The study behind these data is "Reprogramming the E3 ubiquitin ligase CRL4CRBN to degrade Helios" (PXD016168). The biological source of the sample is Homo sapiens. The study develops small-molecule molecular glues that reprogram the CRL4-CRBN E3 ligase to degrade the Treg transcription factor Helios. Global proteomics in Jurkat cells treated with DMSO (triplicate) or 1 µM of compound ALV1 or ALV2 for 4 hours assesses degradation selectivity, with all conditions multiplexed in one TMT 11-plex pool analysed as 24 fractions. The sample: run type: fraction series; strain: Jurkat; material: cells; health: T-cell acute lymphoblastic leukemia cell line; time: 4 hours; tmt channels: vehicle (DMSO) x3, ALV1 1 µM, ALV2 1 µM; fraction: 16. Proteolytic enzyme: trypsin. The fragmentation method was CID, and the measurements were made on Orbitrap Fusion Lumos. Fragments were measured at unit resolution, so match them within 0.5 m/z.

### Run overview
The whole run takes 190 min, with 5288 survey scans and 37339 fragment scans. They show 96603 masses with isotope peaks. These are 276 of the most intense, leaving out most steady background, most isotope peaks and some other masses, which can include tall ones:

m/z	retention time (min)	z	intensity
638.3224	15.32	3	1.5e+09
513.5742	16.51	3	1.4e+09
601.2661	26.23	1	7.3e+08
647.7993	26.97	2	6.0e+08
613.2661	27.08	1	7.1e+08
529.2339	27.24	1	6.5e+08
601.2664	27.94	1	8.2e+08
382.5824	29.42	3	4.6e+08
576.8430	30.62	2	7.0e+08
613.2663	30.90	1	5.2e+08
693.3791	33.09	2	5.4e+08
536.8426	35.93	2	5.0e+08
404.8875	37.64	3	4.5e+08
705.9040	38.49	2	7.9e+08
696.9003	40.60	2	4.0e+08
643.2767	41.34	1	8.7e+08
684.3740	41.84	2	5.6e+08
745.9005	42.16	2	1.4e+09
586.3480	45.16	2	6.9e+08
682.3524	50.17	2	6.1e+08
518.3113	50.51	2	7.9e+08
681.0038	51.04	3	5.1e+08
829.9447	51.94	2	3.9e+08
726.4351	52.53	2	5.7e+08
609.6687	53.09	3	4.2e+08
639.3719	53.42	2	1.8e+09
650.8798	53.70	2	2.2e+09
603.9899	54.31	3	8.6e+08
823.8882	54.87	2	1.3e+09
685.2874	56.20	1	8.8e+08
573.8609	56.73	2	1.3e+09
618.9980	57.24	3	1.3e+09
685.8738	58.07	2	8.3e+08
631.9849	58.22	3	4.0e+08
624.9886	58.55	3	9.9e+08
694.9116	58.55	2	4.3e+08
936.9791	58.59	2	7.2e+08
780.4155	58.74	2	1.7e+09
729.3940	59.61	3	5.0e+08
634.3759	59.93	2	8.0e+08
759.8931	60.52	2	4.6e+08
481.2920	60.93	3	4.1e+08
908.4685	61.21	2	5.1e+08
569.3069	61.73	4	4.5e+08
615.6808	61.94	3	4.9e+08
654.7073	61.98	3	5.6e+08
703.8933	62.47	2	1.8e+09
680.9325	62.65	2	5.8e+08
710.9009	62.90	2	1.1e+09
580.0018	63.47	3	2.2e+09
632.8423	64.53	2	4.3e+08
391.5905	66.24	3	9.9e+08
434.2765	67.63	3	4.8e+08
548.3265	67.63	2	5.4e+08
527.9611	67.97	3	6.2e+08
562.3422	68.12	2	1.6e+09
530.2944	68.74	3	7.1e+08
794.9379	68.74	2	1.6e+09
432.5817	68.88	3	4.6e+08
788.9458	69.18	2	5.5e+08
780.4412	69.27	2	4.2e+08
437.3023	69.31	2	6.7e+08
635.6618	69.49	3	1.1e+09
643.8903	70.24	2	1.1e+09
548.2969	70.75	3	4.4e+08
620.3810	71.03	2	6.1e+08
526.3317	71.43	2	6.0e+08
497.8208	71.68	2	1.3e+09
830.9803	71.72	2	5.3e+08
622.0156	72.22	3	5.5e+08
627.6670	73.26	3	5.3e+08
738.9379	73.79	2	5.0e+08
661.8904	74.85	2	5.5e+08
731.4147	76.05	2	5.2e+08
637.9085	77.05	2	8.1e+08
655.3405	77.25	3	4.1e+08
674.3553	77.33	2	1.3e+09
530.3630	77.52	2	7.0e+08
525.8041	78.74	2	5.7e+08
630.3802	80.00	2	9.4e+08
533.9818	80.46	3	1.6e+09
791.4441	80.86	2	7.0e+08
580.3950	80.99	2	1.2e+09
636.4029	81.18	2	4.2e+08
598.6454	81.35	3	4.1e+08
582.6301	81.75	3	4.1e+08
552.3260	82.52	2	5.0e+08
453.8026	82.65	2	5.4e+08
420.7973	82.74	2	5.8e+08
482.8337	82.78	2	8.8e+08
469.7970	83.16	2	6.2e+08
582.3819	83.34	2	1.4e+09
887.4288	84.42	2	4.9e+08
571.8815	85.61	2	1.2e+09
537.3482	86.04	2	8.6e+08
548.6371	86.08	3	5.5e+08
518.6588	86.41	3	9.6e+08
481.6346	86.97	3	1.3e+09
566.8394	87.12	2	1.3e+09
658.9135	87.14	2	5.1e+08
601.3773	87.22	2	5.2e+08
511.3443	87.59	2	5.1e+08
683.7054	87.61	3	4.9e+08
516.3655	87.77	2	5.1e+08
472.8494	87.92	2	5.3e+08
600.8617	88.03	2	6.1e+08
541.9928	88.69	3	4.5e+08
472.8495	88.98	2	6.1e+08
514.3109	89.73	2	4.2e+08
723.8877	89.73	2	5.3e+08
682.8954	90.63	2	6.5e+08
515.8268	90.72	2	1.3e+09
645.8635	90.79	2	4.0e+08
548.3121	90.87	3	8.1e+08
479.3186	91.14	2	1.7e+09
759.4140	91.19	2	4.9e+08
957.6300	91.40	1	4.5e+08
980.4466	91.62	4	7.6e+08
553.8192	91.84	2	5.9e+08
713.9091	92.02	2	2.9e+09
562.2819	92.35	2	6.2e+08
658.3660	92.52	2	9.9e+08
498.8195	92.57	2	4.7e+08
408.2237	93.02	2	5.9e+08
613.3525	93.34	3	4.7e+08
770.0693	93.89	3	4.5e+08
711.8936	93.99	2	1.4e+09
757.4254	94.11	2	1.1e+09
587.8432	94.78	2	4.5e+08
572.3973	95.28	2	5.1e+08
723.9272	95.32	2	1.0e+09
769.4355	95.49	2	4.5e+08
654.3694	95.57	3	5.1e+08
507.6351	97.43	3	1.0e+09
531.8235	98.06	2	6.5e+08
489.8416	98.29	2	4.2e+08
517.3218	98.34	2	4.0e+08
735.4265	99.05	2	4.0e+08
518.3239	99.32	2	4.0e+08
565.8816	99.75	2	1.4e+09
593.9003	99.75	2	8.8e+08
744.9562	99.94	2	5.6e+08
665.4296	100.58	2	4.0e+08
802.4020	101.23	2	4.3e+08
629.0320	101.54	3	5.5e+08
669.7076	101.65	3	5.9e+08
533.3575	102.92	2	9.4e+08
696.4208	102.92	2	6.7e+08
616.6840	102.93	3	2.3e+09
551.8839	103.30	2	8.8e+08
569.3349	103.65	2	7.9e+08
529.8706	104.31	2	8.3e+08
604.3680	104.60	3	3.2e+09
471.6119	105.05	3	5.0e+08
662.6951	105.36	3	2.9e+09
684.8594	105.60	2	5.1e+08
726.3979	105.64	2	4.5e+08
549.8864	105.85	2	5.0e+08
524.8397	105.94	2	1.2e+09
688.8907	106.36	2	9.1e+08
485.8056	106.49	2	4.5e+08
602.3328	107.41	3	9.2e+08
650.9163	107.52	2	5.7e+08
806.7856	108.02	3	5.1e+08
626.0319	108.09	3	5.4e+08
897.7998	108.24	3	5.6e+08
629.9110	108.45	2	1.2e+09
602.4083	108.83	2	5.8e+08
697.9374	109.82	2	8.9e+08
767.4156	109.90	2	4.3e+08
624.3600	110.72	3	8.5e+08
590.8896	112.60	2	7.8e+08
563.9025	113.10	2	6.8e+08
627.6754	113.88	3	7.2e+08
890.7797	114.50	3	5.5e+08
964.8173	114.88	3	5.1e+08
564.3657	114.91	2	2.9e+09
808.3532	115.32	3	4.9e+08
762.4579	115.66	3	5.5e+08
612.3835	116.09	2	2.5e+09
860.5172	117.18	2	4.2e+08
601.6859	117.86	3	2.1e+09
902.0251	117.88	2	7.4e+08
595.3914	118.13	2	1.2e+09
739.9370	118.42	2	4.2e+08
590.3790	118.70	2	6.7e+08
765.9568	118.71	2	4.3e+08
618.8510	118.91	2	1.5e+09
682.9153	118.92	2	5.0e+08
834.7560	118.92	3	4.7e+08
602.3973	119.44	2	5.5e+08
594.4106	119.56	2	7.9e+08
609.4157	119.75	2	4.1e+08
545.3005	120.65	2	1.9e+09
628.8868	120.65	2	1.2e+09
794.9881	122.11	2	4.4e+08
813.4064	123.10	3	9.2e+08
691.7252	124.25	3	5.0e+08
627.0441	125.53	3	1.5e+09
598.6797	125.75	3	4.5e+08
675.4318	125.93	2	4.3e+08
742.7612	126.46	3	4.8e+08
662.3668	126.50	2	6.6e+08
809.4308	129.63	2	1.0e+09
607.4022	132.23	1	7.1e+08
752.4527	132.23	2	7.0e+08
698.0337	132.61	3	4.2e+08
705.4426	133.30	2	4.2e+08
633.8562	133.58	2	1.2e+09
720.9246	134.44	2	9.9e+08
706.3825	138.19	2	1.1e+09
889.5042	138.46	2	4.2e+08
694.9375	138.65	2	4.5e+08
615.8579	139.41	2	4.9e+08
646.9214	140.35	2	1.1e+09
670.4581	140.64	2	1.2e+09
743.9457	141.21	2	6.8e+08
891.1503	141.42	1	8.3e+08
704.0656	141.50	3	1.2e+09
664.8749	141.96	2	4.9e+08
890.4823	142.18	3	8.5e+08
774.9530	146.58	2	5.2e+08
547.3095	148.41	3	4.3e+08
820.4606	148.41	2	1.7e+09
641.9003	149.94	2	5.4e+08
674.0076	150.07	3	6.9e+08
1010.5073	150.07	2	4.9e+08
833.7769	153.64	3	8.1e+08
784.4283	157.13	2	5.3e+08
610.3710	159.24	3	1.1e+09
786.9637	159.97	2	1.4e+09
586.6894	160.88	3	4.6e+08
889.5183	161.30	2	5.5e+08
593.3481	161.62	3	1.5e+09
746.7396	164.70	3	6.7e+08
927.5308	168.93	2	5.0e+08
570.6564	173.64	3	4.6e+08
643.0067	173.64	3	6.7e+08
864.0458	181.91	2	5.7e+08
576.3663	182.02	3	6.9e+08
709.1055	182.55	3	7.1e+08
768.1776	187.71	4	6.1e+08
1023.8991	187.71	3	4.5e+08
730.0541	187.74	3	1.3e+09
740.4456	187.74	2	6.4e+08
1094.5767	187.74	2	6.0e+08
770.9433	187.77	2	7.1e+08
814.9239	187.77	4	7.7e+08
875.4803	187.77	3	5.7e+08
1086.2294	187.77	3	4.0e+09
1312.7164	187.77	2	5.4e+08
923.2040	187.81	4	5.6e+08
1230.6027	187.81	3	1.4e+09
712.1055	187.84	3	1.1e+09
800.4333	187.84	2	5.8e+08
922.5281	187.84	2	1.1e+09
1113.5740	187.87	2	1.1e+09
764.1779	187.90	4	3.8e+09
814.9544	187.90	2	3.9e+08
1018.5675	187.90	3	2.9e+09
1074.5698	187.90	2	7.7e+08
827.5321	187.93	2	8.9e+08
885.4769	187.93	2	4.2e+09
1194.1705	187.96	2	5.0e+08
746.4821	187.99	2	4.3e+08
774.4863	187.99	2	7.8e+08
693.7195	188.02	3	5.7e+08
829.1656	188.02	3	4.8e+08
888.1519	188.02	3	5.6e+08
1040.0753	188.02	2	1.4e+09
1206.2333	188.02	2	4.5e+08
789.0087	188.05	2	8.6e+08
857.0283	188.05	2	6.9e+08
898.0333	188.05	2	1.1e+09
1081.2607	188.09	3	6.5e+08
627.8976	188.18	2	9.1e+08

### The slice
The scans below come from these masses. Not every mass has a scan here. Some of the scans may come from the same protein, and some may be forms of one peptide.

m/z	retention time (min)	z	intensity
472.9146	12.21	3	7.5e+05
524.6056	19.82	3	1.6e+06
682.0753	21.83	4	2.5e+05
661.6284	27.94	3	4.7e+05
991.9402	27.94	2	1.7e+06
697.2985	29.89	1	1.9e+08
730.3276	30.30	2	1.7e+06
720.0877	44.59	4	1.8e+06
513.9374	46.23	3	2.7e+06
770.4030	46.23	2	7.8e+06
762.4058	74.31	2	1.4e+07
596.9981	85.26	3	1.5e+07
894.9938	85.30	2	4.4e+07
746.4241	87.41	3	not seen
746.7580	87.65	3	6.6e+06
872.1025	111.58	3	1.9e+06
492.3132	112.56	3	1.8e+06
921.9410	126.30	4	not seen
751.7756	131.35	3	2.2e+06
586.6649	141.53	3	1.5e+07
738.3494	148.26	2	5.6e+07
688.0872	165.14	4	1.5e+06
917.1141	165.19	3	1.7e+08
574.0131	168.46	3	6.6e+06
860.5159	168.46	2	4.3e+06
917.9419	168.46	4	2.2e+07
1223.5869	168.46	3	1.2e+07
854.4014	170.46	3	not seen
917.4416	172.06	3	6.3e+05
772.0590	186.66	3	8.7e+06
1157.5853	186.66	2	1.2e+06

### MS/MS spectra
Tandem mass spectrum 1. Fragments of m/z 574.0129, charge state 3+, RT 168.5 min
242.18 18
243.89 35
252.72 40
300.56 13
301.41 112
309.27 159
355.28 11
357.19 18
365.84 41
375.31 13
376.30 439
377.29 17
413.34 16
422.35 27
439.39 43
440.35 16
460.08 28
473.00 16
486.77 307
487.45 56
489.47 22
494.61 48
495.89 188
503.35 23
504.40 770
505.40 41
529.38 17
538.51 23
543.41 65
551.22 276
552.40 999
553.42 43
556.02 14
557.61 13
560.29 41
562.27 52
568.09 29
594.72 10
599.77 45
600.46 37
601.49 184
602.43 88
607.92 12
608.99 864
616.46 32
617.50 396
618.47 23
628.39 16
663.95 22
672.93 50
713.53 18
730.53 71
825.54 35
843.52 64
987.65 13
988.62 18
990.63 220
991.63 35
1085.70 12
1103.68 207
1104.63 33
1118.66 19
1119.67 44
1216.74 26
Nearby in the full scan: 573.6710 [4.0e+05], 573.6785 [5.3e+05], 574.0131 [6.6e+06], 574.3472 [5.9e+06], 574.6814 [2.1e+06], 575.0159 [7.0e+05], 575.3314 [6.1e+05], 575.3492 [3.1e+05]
Ion assignments:
ion	m/z
y1	376.30
y2	504.40
y2^2	252.72
y3	617.50
y3^2	309.27
y4	730.53
y4^2	365.84
y5^2	439.39
b4	628.39
b7	843.52
b8	990.63
b8^2	495.89
b9	1103.68
b9^2	552.40
b10	1216.74
b10^2	608.99
b11^2	672.93
b7-H2O	825.54
b8-H2O^2	486.77
b9-H2O^2	543.41
b11-H2O^2	663.95
precursor-H2O^3	568.09
y1 13C	377.29
y2 13C	505.40
y3 13C	618.47
b8 13C	991.63
b9 13C	1104.63
Plausible peptides: {"[TMT6plex]-PIGMGGTFIIQK[TMT6plex]": "good"}

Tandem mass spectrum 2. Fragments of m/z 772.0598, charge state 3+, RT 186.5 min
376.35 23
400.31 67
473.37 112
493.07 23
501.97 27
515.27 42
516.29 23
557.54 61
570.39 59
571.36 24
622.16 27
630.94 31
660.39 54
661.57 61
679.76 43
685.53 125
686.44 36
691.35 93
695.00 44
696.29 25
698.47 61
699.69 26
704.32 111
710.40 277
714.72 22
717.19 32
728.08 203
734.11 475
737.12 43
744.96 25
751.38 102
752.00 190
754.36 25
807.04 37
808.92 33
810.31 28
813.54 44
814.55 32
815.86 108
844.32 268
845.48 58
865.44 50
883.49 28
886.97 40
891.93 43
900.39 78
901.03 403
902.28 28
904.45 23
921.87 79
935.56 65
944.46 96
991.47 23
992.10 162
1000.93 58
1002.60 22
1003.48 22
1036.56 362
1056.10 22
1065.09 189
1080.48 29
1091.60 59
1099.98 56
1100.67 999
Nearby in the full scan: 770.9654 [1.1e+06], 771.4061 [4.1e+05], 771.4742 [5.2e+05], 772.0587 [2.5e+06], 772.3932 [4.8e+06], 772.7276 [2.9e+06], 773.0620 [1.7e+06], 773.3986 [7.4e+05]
Ion assignments:
ion	m/z
y6	515.27
b6	844.32
b12^2	751.38
b13^2	815.86
b16^2	944.46
b6 13C	845.48
Plausible peptides: {"[TMT6plex]-DDAELAGTEEQLQGLSLAGAP": "good"}
From: SAM and SH3 domain-containing protein 3 (SASH3, O75995)

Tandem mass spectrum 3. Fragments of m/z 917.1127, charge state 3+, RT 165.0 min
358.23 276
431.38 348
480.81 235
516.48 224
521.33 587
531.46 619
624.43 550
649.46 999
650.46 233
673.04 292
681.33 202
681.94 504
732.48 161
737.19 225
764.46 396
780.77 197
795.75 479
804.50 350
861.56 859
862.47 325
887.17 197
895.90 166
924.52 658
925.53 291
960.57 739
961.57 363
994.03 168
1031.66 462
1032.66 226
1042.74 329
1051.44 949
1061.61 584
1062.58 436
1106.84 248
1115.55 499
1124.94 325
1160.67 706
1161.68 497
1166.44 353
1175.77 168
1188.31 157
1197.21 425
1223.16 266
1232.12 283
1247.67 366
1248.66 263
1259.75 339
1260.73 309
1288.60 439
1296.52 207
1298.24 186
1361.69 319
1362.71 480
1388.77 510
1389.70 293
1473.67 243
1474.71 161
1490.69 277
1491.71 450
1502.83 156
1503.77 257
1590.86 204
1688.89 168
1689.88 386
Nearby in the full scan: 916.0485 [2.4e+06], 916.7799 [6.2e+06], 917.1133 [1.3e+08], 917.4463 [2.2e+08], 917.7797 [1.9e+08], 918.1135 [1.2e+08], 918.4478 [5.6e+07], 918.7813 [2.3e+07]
Ion assignments:
ion	m/z
y5	649.46
y6	764.46
y7	924.52
y8	1061.61
y8^2	531.46
y10	1247.67
y10^2	624.43
y11	1361.69
y11^2	681.33
y12	1490.69
y13^2	795.75
y15^2	895.90
b1	358.23
b2	521.33
b4	804.50
b5	861.56
b6	960.57
b6^2	480.81
b7	1031.66
b7^2	516.48
b8	1160.67
b9	1259.75
b10	1388.77
b11	1502.83
b12^2	780.77
b13	1688.89
b16^2	1051.44
b17^2	1124.94
b20^2	1288.60
y12-NH3	1473.67
y5 13C	650.46
b5 13C	862.47
y7 13C	925.53
b6 13C	961.57
b7 13C	1032.66
y8 13C	1062.58
b8 13C	1161.68
y10 13C	1248.66
b9 13C	1260.73
b10 13C	1389.70
y12-NH3 13C	1474.71
Plausible peptides: {"[TMT6plex]-QYPWGVAEVENGEHC[Carbamidomethyl]DFTILR": "firm"}
From: Septin-7 (SEPTIN7, Q16181)

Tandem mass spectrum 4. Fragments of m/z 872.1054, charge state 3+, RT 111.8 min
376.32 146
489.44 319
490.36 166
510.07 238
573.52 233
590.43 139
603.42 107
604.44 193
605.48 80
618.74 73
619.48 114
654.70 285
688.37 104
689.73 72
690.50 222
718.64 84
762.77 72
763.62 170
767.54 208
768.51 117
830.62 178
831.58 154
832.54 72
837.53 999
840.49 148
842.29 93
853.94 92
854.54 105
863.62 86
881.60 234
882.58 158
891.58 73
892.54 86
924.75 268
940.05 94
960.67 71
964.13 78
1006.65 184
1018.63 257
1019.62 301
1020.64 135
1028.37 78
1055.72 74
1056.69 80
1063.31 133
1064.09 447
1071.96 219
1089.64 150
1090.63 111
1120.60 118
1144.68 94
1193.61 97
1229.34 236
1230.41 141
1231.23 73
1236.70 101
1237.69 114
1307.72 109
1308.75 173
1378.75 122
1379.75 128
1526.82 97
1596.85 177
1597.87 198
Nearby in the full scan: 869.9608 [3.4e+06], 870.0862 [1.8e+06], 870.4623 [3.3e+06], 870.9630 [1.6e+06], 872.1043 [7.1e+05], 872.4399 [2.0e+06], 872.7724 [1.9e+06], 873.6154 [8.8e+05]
Ion assignments:
ion	m/z
y1	376.32
y2	489.44
y3	604.44
y4	767.54
y5	881.60
y6	1018.63
y6^2	510.07
y7	1089.64
y8	1236.70
y11^2	718.64
y15^2	1006.65
y16^2	1063.31
y17^2	1144.68
b3	603.42
b5	891.58
b6	1019.62
b12	1596.85
b14^2	924.75
y9^2 or b9^2	654.70
b11^2 or y17^3	763.62
y5-H2O or a5	863.62
b9 or y9	1307.72
b10 or y10	1378.75
y3 13C	605.48
y4 13C	768.51
y5 13C	882.58
b6 13C	1020.64
y7 13C	1090.63
b12 13C	1597.87
Plausible peptides: {"[TMT6plex]-PYLC[Carbamidomethyl]QQC[Carbamidomethyl]GAAFAHNYDLK[TMT6plex]": "firm"}
From: Zinc finger and BTB domain-containing protein 7A (ZBTB7A, O95365)

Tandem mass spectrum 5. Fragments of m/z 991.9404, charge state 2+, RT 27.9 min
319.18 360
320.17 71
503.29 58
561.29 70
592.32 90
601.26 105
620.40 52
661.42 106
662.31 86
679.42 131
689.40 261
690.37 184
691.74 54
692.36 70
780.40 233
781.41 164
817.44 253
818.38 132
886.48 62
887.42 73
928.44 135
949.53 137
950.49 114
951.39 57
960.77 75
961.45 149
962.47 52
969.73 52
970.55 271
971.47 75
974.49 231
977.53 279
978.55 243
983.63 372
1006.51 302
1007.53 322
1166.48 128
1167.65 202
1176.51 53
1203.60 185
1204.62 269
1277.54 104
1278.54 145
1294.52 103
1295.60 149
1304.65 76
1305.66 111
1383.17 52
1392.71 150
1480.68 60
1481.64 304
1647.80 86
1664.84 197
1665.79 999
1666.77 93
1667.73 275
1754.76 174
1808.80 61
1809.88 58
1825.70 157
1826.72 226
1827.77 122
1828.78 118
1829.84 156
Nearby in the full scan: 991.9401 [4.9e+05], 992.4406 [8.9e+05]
Ion assignments:
ion	m/z
y3	319.18
y6	592.32
y7	679.42
y8	780.40
y10	1006.51
y11	1166.48
y12	1294.52
y14	1480.68
y15	1666.77
b2	503.29
b4	689.40
b5	817.44
b6	977.53
b8	1203.60
b9	1304.65
b13	1664.84
b15	1808.80
y12-NH3	1277.54
b13-NH3	1647.80
a4	661.42
a6	949.53
b5 13C	818.38
b15 13C	1809.88
Plausible peptides: {"[TMT6plex]-SWGEQC[Carbamidomethyl]PETSGTDSGR": "firm"}
From: Inositol-trisphosphate 3-kinase B (ITPKB, P27987)

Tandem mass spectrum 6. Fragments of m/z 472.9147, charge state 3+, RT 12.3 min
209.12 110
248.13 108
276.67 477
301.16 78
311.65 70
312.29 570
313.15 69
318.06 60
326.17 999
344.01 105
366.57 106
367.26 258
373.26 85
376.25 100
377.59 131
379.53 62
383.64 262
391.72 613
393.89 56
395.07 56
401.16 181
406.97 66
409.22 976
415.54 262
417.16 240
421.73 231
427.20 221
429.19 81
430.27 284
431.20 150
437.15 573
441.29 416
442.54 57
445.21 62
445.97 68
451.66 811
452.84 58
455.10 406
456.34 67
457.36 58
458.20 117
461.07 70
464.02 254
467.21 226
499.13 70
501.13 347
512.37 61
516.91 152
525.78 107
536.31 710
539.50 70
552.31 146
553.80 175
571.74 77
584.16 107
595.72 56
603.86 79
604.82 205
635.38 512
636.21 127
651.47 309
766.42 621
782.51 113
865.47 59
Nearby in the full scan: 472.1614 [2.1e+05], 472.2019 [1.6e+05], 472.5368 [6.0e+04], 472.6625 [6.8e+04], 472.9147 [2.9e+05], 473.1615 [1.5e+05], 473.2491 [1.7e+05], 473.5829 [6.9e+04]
Ion assignments:
ion	m/z
y1	376.25
y2	536.31
b5^2	441.29
y4^2 or b4^2	391.72
y3 or b3	635.38
y4 or b4	782.51
precursor-H2O^3	467.21
Plausible peptides: {"[TMT6plex]-M[Oxidation]EEFVC[Carbamidomethyl]K[TMT6plex]": "good"}
From: Adiponectin receptor protein 2 (ADIPOR2, Q86V24)

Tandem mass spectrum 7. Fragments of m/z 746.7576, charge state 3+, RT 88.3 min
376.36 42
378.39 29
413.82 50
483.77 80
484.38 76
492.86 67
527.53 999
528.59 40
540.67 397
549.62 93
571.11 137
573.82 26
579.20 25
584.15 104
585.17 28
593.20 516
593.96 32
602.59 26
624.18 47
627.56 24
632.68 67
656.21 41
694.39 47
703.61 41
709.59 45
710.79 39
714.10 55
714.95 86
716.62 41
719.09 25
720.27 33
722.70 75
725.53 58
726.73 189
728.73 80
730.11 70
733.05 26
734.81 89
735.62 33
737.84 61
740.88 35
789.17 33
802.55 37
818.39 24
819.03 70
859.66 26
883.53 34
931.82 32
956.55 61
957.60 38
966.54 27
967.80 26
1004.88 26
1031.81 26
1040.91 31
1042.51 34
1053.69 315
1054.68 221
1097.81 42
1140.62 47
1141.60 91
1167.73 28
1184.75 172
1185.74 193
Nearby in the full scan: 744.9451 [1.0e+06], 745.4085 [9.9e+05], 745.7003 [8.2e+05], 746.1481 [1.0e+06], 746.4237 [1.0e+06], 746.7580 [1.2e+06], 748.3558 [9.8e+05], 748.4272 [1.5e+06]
Ion assignments:
ion	m/z
y1	376.36
y5	802.55
y6	859.66
y7	956.55
y8	1053.69
y8^2	527.53
y9	1140.62
y9^2	571.11
y10^2	627.56
b7	883.53
b9	1097.81
b9^2	549.62
b10	1184.75
b10^2	593.20
b9-H2O^2	540.67
b10-H2O^2	584.15
y7 13C	957.60
y8 13C	1054.68
Plausible peptides: {"[TMT6plex]-QQVVAAGTLSPPGPEEAK[TMT6plex] as its M+1 isotope": "firm"}
From: Inositol-trisphosphate 3-kinase B (ITPKB, P27987)

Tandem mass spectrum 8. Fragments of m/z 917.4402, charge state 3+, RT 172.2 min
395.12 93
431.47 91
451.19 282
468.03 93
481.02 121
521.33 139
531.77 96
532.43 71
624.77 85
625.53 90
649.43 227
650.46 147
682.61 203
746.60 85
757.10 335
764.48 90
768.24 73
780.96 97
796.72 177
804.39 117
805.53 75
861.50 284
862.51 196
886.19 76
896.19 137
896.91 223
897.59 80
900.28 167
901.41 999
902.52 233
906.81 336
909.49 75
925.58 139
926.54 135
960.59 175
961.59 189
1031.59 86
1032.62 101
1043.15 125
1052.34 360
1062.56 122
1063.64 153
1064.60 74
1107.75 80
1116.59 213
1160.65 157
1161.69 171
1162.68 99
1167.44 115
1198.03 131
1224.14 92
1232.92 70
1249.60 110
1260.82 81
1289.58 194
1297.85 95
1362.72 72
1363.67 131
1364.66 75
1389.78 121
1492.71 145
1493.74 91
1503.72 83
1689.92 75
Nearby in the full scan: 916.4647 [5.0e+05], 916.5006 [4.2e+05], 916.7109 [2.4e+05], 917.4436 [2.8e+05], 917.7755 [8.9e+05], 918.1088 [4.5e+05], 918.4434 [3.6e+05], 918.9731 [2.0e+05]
Ion assignments:
ion	m/z
y5	649.43
y6	764.48
y11	1362.72
y12^2	746.60
y15^2	896.19
b2	521.33
b4	804.39
b5	861.50
b6	960.59
b7	1031.59
b8	1160.65
b11	1503.72
b12^2	780.96
b13	1689.92
y10^2 or y16-H2O^3	624.77
b4 13C	805.53
b5 13C	862.51
Plausible peptides: {"[TMT6plex]-QYPWGVAEVEN[Deamidated]GEHC[Carbamidomethyl]DFTILR": "tentative"}
From: Septin-7 (SEPTIN7, Q16181), if the peptide is right

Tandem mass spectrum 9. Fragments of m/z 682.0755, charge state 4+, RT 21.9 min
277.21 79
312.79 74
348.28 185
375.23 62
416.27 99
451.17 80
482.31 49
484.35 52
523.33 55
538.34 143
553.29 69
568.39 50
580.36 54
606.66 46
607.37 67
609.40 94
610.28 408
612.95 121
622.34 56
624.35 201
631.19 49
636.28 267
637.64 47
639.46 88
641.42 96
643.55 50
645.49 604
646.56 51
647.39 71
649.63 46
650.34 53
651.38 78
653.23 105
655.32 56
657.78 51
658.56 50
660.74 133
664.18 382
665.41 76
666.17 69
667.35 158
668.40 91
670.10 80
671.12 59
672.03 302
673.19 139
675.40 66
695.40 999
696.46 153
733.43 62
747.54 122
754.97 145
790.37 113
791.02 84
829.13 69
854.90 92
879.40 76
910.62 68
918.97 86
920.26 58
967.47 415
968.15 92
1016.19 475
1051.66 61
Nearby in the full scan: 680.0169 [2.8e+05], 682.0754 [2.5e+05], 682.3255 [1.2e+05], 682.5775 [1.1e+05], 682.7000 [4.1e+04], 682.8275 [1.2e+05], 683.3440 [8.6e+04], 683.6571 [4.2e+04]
Ion assignments:
ion	m/z
y3	375.23
y4	538.34
y5	675.40
y12^2	754.97
y13^2	790.37
y14^2	854.90
y15^2	918.97
y16^2	967.47
y16^3	645.49
y17^2	1016.19
y18^2	1051.66
b2	416.27
b3	553.29
b3^2	277.21
b4	624.35
b5	695.40
b5^2	348.28
b10^2	609.40
a5	667.35
y9^2 or y15^3	612.95
b5 13C	696.46
Plausible peptides: {"[TMT6plex]-ADHAAPPQEAGVQC[Carbamidomethyl]TC[Carbamidomethyl]QHYTVR": "firm"}
From: LBH domain-containing protein 1 (LBHD1, Q9BQE6)

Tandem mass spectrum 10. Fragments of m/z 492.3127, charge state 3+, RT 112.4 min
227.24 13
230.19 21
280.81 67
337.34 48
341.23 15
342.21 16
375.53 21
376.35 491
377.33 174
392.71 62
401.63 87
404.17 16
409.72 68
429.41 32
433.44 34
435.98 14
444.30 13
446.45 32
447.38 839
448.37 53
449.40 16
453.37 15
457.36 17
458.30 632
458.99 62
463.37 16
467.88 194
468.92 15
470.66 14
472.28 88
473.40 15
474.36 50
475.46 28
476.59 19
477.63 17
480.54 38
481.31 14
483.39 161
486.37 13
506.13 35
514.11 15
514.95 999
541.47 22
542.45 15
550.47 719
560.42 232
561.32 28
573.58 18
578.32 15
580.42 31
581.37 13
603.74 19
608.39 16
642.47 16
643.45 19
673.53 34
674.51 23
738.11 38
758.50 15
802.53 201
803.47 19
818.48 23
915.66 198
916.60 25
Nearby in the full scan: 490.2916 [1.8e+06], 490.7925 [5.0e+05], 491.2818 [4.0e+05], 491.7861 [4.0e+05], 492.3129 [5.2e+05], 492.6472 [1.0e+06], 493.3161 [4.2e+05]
Ion assignments:
ion	m/z
y1	376.35
y2	447.38
y3	560.42
y3^2	280.81
y4	673.53
y4^2	337.34
b2	472.28
b5	802.53
b6	915.66
b6^2	458.30
b7^2	514.95
b8^2	550.47
y2-H2O	429.41
b8-H2O^2	541.47
y5^2 or b5^2	401.63
y1 13C	377.33
y2 13C	448.37
b2 13C	473.40
y3 13C	561.32
b5 13C	803.47
b6 13C	916.60
Plausible peptides: {"[TMT6plex]-LETTQLLAK[TMT6plex]": "firm"}
From: Epimerase family protein SDR39U1 (SDR39U1, Q9NRG7)

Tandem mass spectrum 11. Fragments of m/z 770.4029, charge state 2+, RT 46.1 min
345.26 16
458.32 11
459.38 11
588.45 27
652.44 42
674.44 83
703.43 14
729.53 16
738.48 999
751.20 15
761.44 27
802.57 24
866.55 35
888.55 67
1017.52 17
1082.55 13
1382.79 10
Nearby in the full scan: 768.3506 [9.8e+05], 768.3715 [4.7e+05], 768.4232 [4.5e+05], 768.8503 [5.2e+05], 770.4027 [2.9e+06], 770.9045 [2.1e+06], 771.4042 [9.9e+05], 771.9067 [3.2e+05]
Ion assignments:
ion	m/z
y3	652.44
y5	866.55
y7	1082.55
b1	345.26
b2	458.32
b4	674.44
b6	888.55
b7	1017.52
precursor-H2O^2	761.44
Plausible peptides: {"[TMT6plex]-DITDVDEM[Oxidation]K[TMT6plex]": "firm"}
From: RAD50-interacting protein 1 (RINT1, Q6NUQ1)

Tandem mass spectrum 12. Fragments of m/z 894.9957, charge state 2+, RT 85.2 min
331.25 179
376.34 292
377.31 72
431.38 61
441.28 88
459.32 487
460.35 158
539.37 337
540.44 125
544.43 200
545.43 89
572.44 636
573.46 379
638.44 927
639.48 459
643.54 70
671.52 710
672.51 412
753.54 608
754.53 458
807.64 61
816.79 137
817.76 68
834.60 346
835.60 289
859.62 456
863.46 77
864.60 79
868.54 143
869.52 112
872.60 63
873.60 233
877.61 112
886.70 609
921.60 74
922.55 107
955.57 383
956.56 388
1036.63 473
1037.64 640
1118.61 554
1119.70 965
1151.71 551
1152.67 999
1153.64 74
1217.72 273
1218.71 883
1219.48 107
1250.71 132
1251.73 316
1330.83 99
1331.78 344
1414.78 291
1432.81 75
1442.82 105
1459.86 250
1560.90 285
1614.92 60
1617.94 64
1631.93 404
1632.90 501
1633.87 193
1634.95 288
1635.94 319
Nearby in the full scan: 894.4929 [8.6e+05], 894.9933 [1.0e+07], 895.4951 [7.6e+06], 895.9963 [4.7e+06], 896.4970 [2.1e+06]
Ion assignments:
ion	m/z
y1	376.34
y2	539.37
y3	638.44
y4	753.54
y5	868.54
y6	955.57
y7	1118.61
y8	1217.72
y9	1330.83
b1	331.25
b2	459.32
b3	572.44
b4	671.52
b5	834.60
b6	921.60
b7	1036.63
b8	1151.71
b9	1250.71
b2-H2O	441.28
a2	431.38
a3	544.43
a4	643.54
y1 13C	377.31
b2 13C	460.35
y2 13C	540.44
y3 13C	639.48
Plausible peptides: {"[TMT6plex]-TQIVYSDDVYK[TMT6plex]": "firm"}
From: Negative elongation factor E (NELFE, P18615)

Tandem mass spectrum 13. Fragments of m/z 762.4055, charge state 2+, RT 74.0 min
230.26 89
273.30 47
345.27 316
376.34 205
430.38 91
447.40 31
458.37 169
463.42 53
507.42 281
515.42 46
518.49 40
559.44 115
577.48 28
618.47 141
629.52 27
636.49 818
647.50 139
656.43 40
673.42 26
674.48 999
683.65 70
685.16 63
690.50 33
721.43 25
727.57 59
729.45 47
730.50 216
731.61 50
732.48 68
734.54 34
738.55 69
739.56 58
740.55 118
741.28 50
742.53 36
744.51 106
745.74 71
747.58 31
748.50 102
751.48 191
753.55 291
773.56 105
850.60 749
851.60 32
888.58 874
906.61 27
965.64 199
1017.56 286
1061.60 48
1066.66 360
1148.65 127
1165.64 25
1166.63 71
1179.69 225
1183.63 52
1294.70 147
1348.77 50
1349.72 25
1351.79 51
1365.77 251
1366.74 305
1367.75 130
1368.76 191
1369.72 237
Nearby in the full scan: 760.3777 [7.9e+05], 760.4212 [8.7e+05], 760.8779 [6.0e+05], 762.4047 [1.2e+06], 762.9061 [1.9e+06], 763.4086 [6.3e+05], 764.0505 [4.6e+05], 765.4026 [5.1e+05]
Against scan 11, the neutral mass is about 15.99 Da lighter. Recurring here: scan 11's b1, b2, b4, b6 and b7. Shifted by that mass: that scan's y3 to 636.49, y5 to 850.60, y7 to 1066.66.
Ion assignments:
ion	m/z
y1	376.34
y2	507.42
y3	636.49
y4	751.48
y5	850.60
y6	965.64
y7	1066.66
y8	1179.69
b1	345.27
b2	458.37
b3	559.44
b4	674.48
b5	773.56
b6	888.58
b7	1017.56
b8	1148.65
y3-H2O	618.47
y4-NH3	734.54
b4-H2O	656.43
a2	430.38
precursor-H2O^2	753.55
y5 13C	851.60
Plausible peptides: {"[TMT6plex]-DITDVDEMK[TMT6plex]": "firm"}
From: RAD50-interacting protein 1 (RINT1, Q6NUQ1)

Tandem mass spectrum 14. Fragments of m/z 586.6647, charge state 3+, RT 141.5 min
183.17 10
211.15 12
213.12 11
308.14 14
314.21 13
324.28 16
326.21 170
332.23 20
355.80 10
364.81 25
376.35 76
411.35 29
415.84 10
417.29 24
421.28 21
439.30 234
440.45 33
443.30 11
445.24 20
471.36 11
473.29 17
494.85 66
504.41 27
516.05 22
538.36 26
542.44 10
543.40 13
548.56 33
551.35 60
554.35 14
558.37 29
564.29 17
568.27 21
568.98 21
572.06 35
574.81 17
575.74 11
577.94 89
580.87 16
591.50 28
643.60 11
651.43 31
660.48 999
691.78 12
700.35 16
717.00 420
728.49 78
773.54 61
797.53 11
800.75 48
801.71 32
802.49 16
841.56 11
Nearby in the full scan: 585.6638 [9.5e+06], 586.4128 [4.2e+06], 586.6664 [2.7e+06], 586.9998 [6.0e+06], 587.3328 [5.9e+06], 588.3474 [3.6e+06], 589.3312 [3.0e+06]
Ion assignments:
ion	m/z
y1	376.35
y2	504.41
y3	591.50
y4	728.49
y4^2	364.81
y6^2	494.85
y7^2	538.36
y9^2	660.48
y10^2	717.00
y11^2	773.54
b3	326.21
b4	439.30
y8-H2O^2	577.94
y9-H2O^2	651.43
a4	411.35
a5	558.37
b4 13C	440.45
Plausible peptides: {"DPILFPSFIHSQK[TMT6plex]": "firm"}
From: Catalase (CAT, P04040)

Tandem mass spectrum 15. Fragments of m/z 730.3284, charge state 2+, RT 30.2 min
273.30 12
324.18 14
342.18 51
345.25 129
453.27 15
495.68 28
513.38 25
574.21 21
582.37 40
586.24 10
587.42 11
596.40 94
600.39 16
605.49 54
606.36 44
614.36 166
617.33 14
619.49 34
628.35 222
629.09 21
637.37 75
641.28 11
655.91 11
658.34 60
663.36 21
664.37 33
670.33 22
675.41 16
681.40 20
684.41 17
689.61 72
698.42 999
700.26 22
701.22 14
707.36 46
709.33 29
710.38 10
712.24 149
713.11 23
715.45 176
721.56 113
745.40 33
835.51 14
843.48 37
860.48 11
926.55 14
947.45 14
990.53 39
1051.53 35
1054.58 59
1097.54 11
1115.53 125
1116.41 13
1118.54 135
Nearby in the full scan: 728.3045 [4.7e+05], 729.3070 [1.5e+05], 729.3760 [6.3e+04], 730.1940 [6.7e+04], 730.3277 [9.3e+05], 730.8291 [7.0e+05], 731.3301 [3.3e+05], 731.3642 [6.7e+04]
Ion assignments:
ion	m/z
y2	342.18
y4	617.33
y5	745.40
y9	1115.53
b1	345.25
b3	513.38
b5	715.45
b6	843.48
b7	990.53
b8	1118.54
b9^2	628.35
b4-H2O	582.37
b5-NH3	698.42
precursor-H2O^2	721.56
y9 13C	1116.41
Plausible peptides: {"[TMT6plex]-DPASDQM[Oxidation]QHW": "firm"}
From: Catalase (CAT, P04040)

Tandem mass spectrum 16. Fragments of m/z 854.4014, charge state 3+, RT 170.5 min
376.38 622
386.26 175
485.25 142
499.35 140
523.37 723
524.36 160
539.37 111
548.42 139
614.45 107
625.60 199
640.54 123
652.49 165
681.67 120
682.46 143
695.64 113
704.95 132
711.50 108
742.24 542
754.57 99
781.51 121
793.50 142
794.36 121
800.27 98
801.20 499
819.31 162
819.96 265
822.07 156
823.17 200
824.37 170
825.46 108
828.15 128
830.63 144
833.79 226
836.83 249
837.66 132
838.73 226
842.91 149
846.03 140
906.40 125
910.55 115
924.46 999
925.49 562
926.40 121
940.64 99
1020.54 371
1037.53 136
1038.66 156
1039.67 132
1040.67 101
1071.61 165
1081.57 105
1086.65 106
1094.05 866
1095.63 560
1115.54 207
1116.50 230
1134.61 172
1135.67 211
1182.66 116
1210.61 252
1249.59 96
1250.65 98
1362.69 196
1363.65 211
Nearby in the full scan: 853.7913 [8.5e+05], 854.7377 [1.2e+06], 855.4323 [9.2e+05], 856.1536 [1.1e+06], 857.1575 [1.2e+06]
Ion assignments:
ion	m/z
y1	376.38
y2	523.37
y3	652.49
y4	781.51
y5	910.55
b5	793.50
b6	924.46
b8	1134.61
b9	1249.59
b9^2	625.60
b10	1362.69
b6-H2O	906.40
y2 13C	524.36
b6 13C	925.49
b10 13C	1363.65
Plausible peptides: {"[TMT6plex]-TSMDEMPIDLC[Carbamidomethyl]EEEEFK[TMT6plex]": "firm"}
From: Protein phosphatase 1 regulatory inhibitor subunit 16B (PPP1R16B, Q96T49)

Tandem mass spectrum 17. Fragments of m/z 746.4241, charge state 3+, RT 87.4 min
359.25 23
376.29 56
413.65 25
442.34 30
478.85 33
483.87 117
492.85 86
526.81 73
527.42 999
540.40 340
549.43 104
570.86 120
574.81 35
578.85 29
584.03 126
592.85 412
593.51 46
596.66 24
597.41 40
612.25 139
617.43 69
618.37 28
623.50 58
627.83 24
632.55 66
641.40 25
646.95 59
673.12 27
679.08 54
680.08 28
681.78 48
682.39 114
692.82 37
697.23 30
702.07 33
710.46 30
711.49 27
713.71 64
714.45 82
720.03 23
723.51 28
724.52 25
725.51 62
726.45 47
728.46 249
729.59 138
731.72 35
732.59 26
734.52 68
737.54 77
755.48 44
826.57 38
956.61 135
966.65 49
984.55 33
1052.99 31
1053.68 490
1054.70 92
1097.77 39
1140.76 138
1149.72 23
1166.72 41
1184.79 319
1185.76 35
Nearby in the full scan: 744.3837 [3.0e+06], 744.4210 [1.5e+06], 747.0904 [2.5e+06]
Ion assignments:
ion	m/z
y1	376.29
y7	956.61
y8	1053.68
y8^2	527.42
y9	1140.76
y9^2	570.86
b5	755.48
b6	826.57
b8	984.55
b8^2	492.85
b9	1097.77
b9^2	549.43
b10	1184.79
b10^2	592.85
b5-H2O	737.54
b8-H2O	966.65
b9-H2O^2	540.40
b10-H2O^2	584.03
y8 13C	1054.70
b10 13C	1185.76
Plausible peptides: {"[TMT6plex]-QQVVAAGTLSPPGPEEAK[TMT6plex]": "good"}
From: Inositol-trisphosphate 3-kinase B (ITPKB, P27987)

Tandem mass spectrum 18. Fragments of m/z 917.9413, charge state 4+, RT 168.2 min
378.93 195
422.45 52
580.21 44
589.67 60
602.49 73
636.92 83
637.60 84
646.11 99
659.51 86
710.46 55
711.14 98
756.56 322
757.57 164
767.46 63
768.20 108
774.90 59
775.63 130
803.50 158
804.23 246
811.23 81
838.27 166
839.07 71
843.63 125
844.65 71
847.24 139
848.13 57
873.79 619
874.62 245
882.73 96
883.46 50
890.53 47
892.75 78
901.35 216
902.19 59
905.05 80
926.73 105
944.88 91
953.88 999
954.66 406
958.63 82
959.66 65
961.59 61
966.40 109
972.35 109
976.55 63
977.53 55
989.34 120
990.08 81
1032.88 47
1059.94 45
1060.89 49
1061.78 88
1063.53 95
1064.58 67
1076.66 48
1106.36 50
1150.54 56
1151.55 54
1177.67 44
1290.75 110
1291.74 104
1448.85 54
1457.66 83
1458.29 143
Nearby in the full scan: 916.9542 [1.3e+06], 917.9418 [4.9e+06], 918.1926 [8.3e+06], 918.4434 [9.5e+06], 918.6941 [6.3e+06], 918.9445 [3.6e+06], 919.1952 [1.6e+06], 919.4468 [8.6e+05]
Ion assignments:
ion	m/z
y3	602.49
y4	659.51
y5	756.56
y5^2	378.93
y6	843.63
y6^2	422.45
y7	958.63
y12^2	767.46
y13^2	811.23
y16^2	953.88
y17^2	989.34
y18^2	1032.88
b6	890.53
b7	961.59
b8	1076.66
b9	1177.67
b10	1290.75
b10^2	646.11
b13^2	803.50
b15^2	882.73
b15-H2O^2	873.79
y5 13C	757.57
y6 13C	844.65
b10 13C	1291.74
Plausible peptides: {"[TMT6plex]-ALSEEMADTLEEGSASPTSPDYSLDSPGPEK[TMT6plex]": "firm"}
From: SAM and SH3 domain-containing protein 3 (SASH3, O75995)

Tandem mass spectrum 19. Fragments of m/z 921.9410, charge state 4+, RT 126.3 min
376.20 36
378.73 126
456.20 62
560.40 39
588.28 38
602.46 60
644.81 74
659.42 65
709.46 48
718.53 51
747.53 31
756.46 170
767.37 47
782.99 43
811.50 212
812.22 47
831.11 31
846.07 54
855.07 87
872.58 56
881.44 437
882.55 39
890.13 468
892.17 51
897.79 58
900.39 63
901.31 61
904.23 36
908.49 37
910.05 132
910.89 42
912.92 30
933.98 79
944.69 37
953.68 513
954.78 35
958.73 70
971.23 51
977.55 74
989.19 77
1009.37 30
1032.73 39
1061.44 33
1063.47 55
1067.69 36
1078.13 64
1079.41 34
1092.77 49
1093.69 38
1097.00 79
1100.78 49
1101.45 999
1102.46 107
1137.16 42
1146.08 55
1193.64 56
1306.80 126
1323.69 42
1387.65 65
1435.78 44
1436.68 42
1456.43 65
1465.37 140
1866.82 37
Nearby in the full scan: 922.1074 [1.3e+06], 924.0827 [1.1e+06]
Compared with scan 18, this peptide measures about 16.00 Da heavier. The peaks in common include that scan's y3, y4, y5, y5^2, y16^2, y17^2 and y18^2. Moved by the same mass: that scan's b7 to 977.55, b9 to 1193.64, b10 to 1306.80.
Ion assignments:
ion	m/z
y1	376.20
y3	602.46
y4	659.42
y5	756.46
y5^2	378.73
y15^2	910.05
y16^2	953.68
y17^2	989.19
y18^2	1032.73
b7	977.55
b9	1193.64
b10	1306.80
b11	1435.78
b14^2	855.07
b15^2	890.13
b16	1866.82
b16^2	933.98
b26^2	1465.37
b15-H2O^2	881.44
b19-H2O^2	1067.69
Plausible peptides: {"[TMT6plex]-ALSEEM[Oxidation]ADTLEEGSASPTSPDYSLDSPGPEK[TMT6plex]": "firm"}
From: SAM and SH3 domain-containing protein 3 (SASH3, O75995)

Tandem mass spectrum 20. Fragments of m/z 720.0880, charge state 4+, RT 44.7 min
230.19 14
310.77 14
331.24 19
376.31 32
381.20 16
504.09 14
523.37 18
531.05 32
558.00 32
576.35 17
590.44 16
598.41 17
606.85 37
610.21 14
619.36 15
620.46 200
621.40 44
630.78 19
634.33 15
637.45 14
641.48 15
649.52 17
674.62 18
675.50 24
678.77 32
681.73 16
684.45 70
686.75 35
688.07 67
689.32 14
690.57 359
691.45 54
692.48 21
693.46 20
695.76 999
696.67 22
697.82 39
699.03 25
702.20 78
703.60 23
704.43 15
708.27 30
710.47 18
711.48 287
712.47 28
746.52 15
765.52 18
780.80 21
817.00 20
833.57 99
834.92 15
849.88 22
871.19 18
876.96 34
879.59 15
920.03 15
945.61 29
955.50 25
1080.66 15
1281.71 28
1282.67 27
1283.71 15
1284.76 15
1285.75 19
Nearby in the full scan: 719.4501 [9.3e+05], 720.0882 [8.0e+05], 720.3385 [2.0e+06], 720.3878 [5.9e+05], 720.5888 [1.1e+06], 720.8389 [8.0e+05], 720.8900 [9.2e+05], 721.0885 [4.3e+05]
Ion assignments:
ion	m/z
y1	376.31
y3	620.46
y9^2	606.85
y21^3	849.88
b14^2	876.96
b15^2	945.61
y9-H3PO4^2	558.00
y17-H3PO4^3 or y16^3	690.57
b5 or b11^2	711.48
b13^2 or y6-H3PO4	833.57
precursor-H3PO4^4	695.76
y3 13C	621.40
Plausible peptides: {"[TMT6plex]-TPPADPAC[Carbamidomethyl]PEREDSHGSGS[Phospho]PFK[TMT6plex]": "fair", "[TMT6plex]-TPPADPAC[Carbamidomethyl]PEREDSHGS[Phospho]GSPFK[TMT6plex]": "speculative"}
From: LBH domain-containing protein 1 (LBHD1, Q9BQE6)

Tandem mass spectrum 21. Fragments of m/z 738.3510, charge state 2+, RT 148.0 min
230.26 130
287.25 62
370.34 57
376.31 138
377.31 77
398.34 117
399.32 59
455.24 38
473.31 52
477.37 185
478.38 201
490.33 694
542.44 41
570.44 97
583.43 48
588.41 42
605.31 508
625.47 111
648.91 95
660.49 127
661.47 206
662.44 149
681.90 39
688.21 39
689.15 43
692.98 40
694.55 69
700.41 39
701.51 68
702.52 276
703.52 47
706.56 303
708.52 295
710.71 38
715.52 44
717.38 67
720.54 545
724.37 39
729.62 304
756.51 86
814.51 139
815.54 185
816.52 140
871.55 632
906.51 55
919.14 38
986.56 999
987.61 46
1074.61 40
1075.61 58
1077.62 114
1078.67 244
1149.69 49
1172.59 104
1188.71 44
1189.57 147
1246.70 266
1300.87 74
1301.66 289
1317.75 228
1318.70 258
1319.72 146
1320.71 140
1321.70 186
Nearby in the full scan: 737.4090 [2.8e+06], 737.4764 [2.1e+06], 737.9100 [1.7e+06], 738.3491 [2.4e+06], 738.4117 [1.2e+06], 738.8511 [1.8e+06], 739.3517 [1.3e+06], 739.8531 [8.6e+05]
Ion assignments:
ion	m/z
y3	490.33
y4	605.31
y5	720.54
y6	906.51
y8	1189.57
b3	570.44
b4	756.51
b5	871.55
b6	986.56
b7	1172.59
b8	1301.66
y3-NH3	473.31
y4-NH3	588.41
y7-H2O	1074.61
y7-NH3	1075.61
a3	542.44
precursor-H2O^2	729.62
b6 13C	987.61
Plausible peptides: {"[TMT6plex]-GPWWDDWER": "firm"}
From: YLP motif-containing protein 1 (YLPM1, P49750)

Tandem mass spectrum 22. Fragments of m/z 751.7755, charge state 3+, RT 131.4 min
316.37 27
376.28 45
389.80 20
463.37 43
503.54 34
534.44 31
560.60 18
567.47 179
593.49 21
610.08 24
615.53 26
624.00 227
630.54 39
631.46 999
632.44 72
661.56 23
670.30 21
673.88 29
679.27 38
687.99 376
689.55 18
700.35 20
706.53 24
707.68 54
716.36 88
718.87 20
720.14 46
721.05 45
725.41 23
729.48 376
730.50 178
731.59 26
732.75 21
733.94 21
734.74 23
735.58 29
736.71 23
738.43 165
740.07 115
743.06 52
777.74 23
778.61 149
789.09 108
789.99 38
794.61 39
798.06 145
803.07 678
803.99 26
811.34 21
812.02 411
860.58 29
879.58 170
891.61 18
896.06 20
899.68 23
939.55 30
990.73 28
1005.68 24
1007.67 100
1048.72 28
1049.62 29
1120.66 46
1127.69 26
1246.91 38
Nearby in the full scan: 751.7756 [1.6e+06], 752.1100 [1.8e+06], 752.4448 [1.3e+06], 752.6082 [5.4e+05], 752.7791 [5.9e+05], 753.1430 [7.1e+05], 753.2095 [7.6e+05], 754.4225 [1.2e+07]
Ion assignments:
ion	m/z
y1	376.28
y2	463.37
y3	534.44
y4	631.46
y4^2	316.37
y5	778.61
y6	879.58
y7	1007.67
y8	1120.66
y14^2	899.68
b3	593.49
b4	706.53
b6	891.61
b7	1005.68
b8^2	567.47
b9	1246.91
b9^2	624.00
b10^2	687.99
b11^2	738.43
b12^2	812.02
b13^2	860.58
b15^2	939.55
b11-H2O^2	729.48
b12-H2O^2	803.07
y4 13C	632.44
Plausible peptides: {"[TMT6plex]-ILHLANNQLQTFPASK[TMT6plex]": "firm"}
From: PH domain leucine-rich repeat-containing protein phosphatase 2 (PHLPP2, Q6ZVD8)

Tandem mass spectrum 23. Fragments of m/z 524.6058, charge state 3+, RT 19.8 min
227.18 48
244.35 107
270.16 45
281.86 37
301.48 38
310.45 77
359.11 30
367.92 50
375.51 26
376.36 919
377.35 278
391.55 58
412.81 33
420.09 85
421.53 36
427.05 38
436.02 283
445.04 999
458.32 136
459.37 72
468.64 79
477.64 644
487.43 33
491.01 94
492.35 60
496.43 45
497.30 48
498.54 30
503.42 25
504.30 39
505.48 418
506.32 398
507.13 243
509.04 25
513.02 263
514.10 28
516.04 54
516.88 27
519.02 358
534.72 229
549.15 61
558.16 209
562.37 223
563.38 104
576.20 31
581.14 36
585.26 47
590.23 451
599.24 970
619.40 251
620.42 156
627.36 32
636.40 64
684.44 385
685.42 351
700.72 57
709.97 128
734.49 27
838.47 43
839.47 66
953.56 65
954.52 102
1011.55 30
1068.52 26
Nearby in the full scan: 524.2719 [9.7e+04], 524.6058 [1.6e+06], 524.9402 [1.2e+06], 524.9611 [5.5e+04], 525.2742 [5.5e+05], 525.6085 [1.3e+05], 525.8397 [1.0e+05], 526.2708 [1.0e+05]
Ion assignments:
ion	m/z
y1	376.36
y2	505.48
y3	562.37
y3^2	281.86
y4	619.40
y5	734.49
y7^2	445.04
y9^2	558.16
b4	458.32
b6	684.44
b8	838.47
b8^2	420.09
b9	953.56
b9^2	477.64
b11^2	534.72
b12^2	599.24
y2-H2O	487.43
y7-H2O^2	436.02
precursor-H2O^3	519.02
y1 13C	377.35
y3 13C	563.38
Plausible peptides: {"GPFRPEPGDGGEK[TMT6plex]": "firm"}
From: YLP motif-containing protein 1 (YLPM1, P49750)

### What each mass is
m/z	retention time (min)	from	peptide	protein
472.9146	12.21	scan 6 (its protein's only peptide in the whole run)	[TMT6plex]-M[Oxidation]EEFVC[Carbamidomethyl]K[TMT6plex]	ADIPOR2 (rests on one peptide)
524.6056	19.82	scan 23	GPFRPEPGDGGEK[TMT6plex]	YLPM1
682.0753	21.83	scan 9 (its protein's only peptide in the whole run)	[TMT6plex]-ADHAAPPQEAGVQC[Carbamidomethyl]TC[Carbamidomethyl]QHYTVR	LBHD1 (rests on one peptide)
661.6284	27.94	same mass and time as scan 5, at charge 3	[TMT6plex]-SWGEQC[Carbamidomethyl]PETSGTDSGR	ITPKB
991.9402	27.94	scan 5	[TMT6plex]-SWGEQC[Carbamidomethyl]PETSGTDSGR	ITPKB
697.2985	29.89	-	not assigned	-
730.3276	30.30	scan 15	[TMT6plex]-DPASDQM[Oxidation]QHW	CAT
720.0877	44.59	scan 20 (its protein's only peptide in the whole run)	[TMT6plex]-TPPADPAC[Carbamidomethyl]PEREDSHGSGS[Phospho]PFK[TMT6plex] (site uncertain)	LBHD1 (rests on one peptide)
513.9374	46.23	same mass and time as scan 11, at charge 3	[TMT6plex]-DITDVDEM[Oxidation]K[TMT6plex]	RINT1
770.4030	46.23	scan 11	[TMT6plex]-DITDVDEM[Oxidation]K[TMT6plex]	RINT1
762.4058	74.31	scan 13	[TMT6plex]-DITDVDEMK[TMT6plex]	RINT1
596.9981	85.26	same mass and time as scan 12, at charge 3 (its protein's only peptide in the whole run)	[TMT6plex]-TQIVYSDDVYK[TMT6plex]	NELFE (rests on one peptide)
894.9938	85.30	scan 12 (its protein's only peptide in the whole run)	[TMT6plex]-TQIVYSDDVYK[TMT6plex]	NELFE (rests on one peptide)
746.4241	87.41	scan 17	[TMT6plex]-QQVVAAGTLSPPGPEEAK[TMT6plex]	ITPKB
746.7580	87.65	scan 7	[TMT6plex]-QQVVAAGTLSPPGPEEAK[TMT6plex] as its M+1 isotope	ITPKB
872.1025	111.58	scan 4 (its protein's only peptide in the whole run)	[TMT6plex]-PYLC[Carbamidomethyl]QQC[Carbamidomethyl]GAAFAHNYDLK[TMT6plex]	ZBTB7A (rests on one peptide)
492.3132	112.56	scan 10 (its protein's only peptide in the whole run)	[TMT6plex]-LETTQLLAK[TMT6plex]	SDR39U1 (rests on one peptide)
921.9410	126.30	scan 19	[TMT6plex]-ALSEEM[Oxidation]ADTLEEGSASPTSPDYSLDSPGPEK[TMT6plex]	SASH3
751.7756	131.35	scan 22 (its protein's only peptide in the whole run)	[TMT6plex]-ILHLANNQLQTFPASK[TMT6plex]	PHLPP2 (rests on one peptide)
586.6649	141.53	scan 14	DPILFPSFIHSQK[TMT6plex]	CAT
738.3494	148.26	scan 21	[TMT6plex]-GPWWDDWER	YLPM1
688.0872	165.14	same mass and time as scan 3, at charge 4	[TMT6plex]-QYPWGVAEVENGEHC[Carbamidomethyl]DFTILR	SEPTIN7
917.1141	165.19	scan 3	[TMT6plex]-QYPWGVAEVENGEHC[Carbamidomethyl]DFTILR	SEPTIN7
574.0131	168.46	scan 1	[TMT6plex]-PIGMGGTFIIQK[TMT6plex]	-
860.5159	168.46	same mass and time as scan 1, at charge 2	[TMT6plex]-PIGMGGTFIIQK[TMT6plex]	-
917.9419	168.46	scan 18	[TMT6plex]-ALSEEMADTLEEGSASPTSPDYSLDSPGPEK[TMT6plex]	SASH3
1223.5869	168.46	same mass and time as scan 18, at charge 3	[TMT6plex]-ALSEEMADTLEEGSASPTSPDYSLDSPGPEK[TMT6plex]	SASH3
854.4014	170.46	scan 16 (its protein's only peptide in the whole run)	[TMT6plex]-TSMDEMPIDLC[Carbamidomethyl]EEEEFK[TMT6plex]	PPP1R16B (rests on one peptide)
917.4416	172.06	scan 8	[TMT6plex]-QYPWGVAEVEN[Deamidated]GEHC[Carbamidomethyl]DFTILR (only a guess)	SEPTIN7, if the peptide is right
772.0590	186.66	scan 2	[TMT6plex]-DDAELAGTEEQLQGLSLAGAP	SASH3
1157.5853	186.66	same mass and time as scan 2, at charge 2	[TMT6plex]-DDAELAGTEEQLQGLSLAGAP	SASH3

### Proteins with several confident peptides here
- Scans 2, 18 and 19: 2 peptides of SAM and SH3 domain-containing protein 3 (SASH3, O75995). These scans cover residues 95-125 and 360-380 of its 380 residues.
- Scans 5, 7 and 17: 2 peptides of Inositol-trisphosphate 3-kinase B (ITPKB, P27987). These scans cover residues 111-128 and 204-219 of its 946 residues.
- Scans 9 and 20: 2 peptides of LBH domain-containing protein 1 (LBHD1, Q9BQE6). These scans cover residues 237-258 and 264-285 of its 289 residues.
- Scans 14 and 15: 2 peptides of Catalase (CAT, P04040). These scans cover residues 6-15 and 157-169 of its 527 residues.
- Scans 21 and 23: 2 peptides of YLP motif-containing protein 1 (YLPM1, P49750). These scans cover residues 1167-1179 and 1262-1270 of its 2146 residues.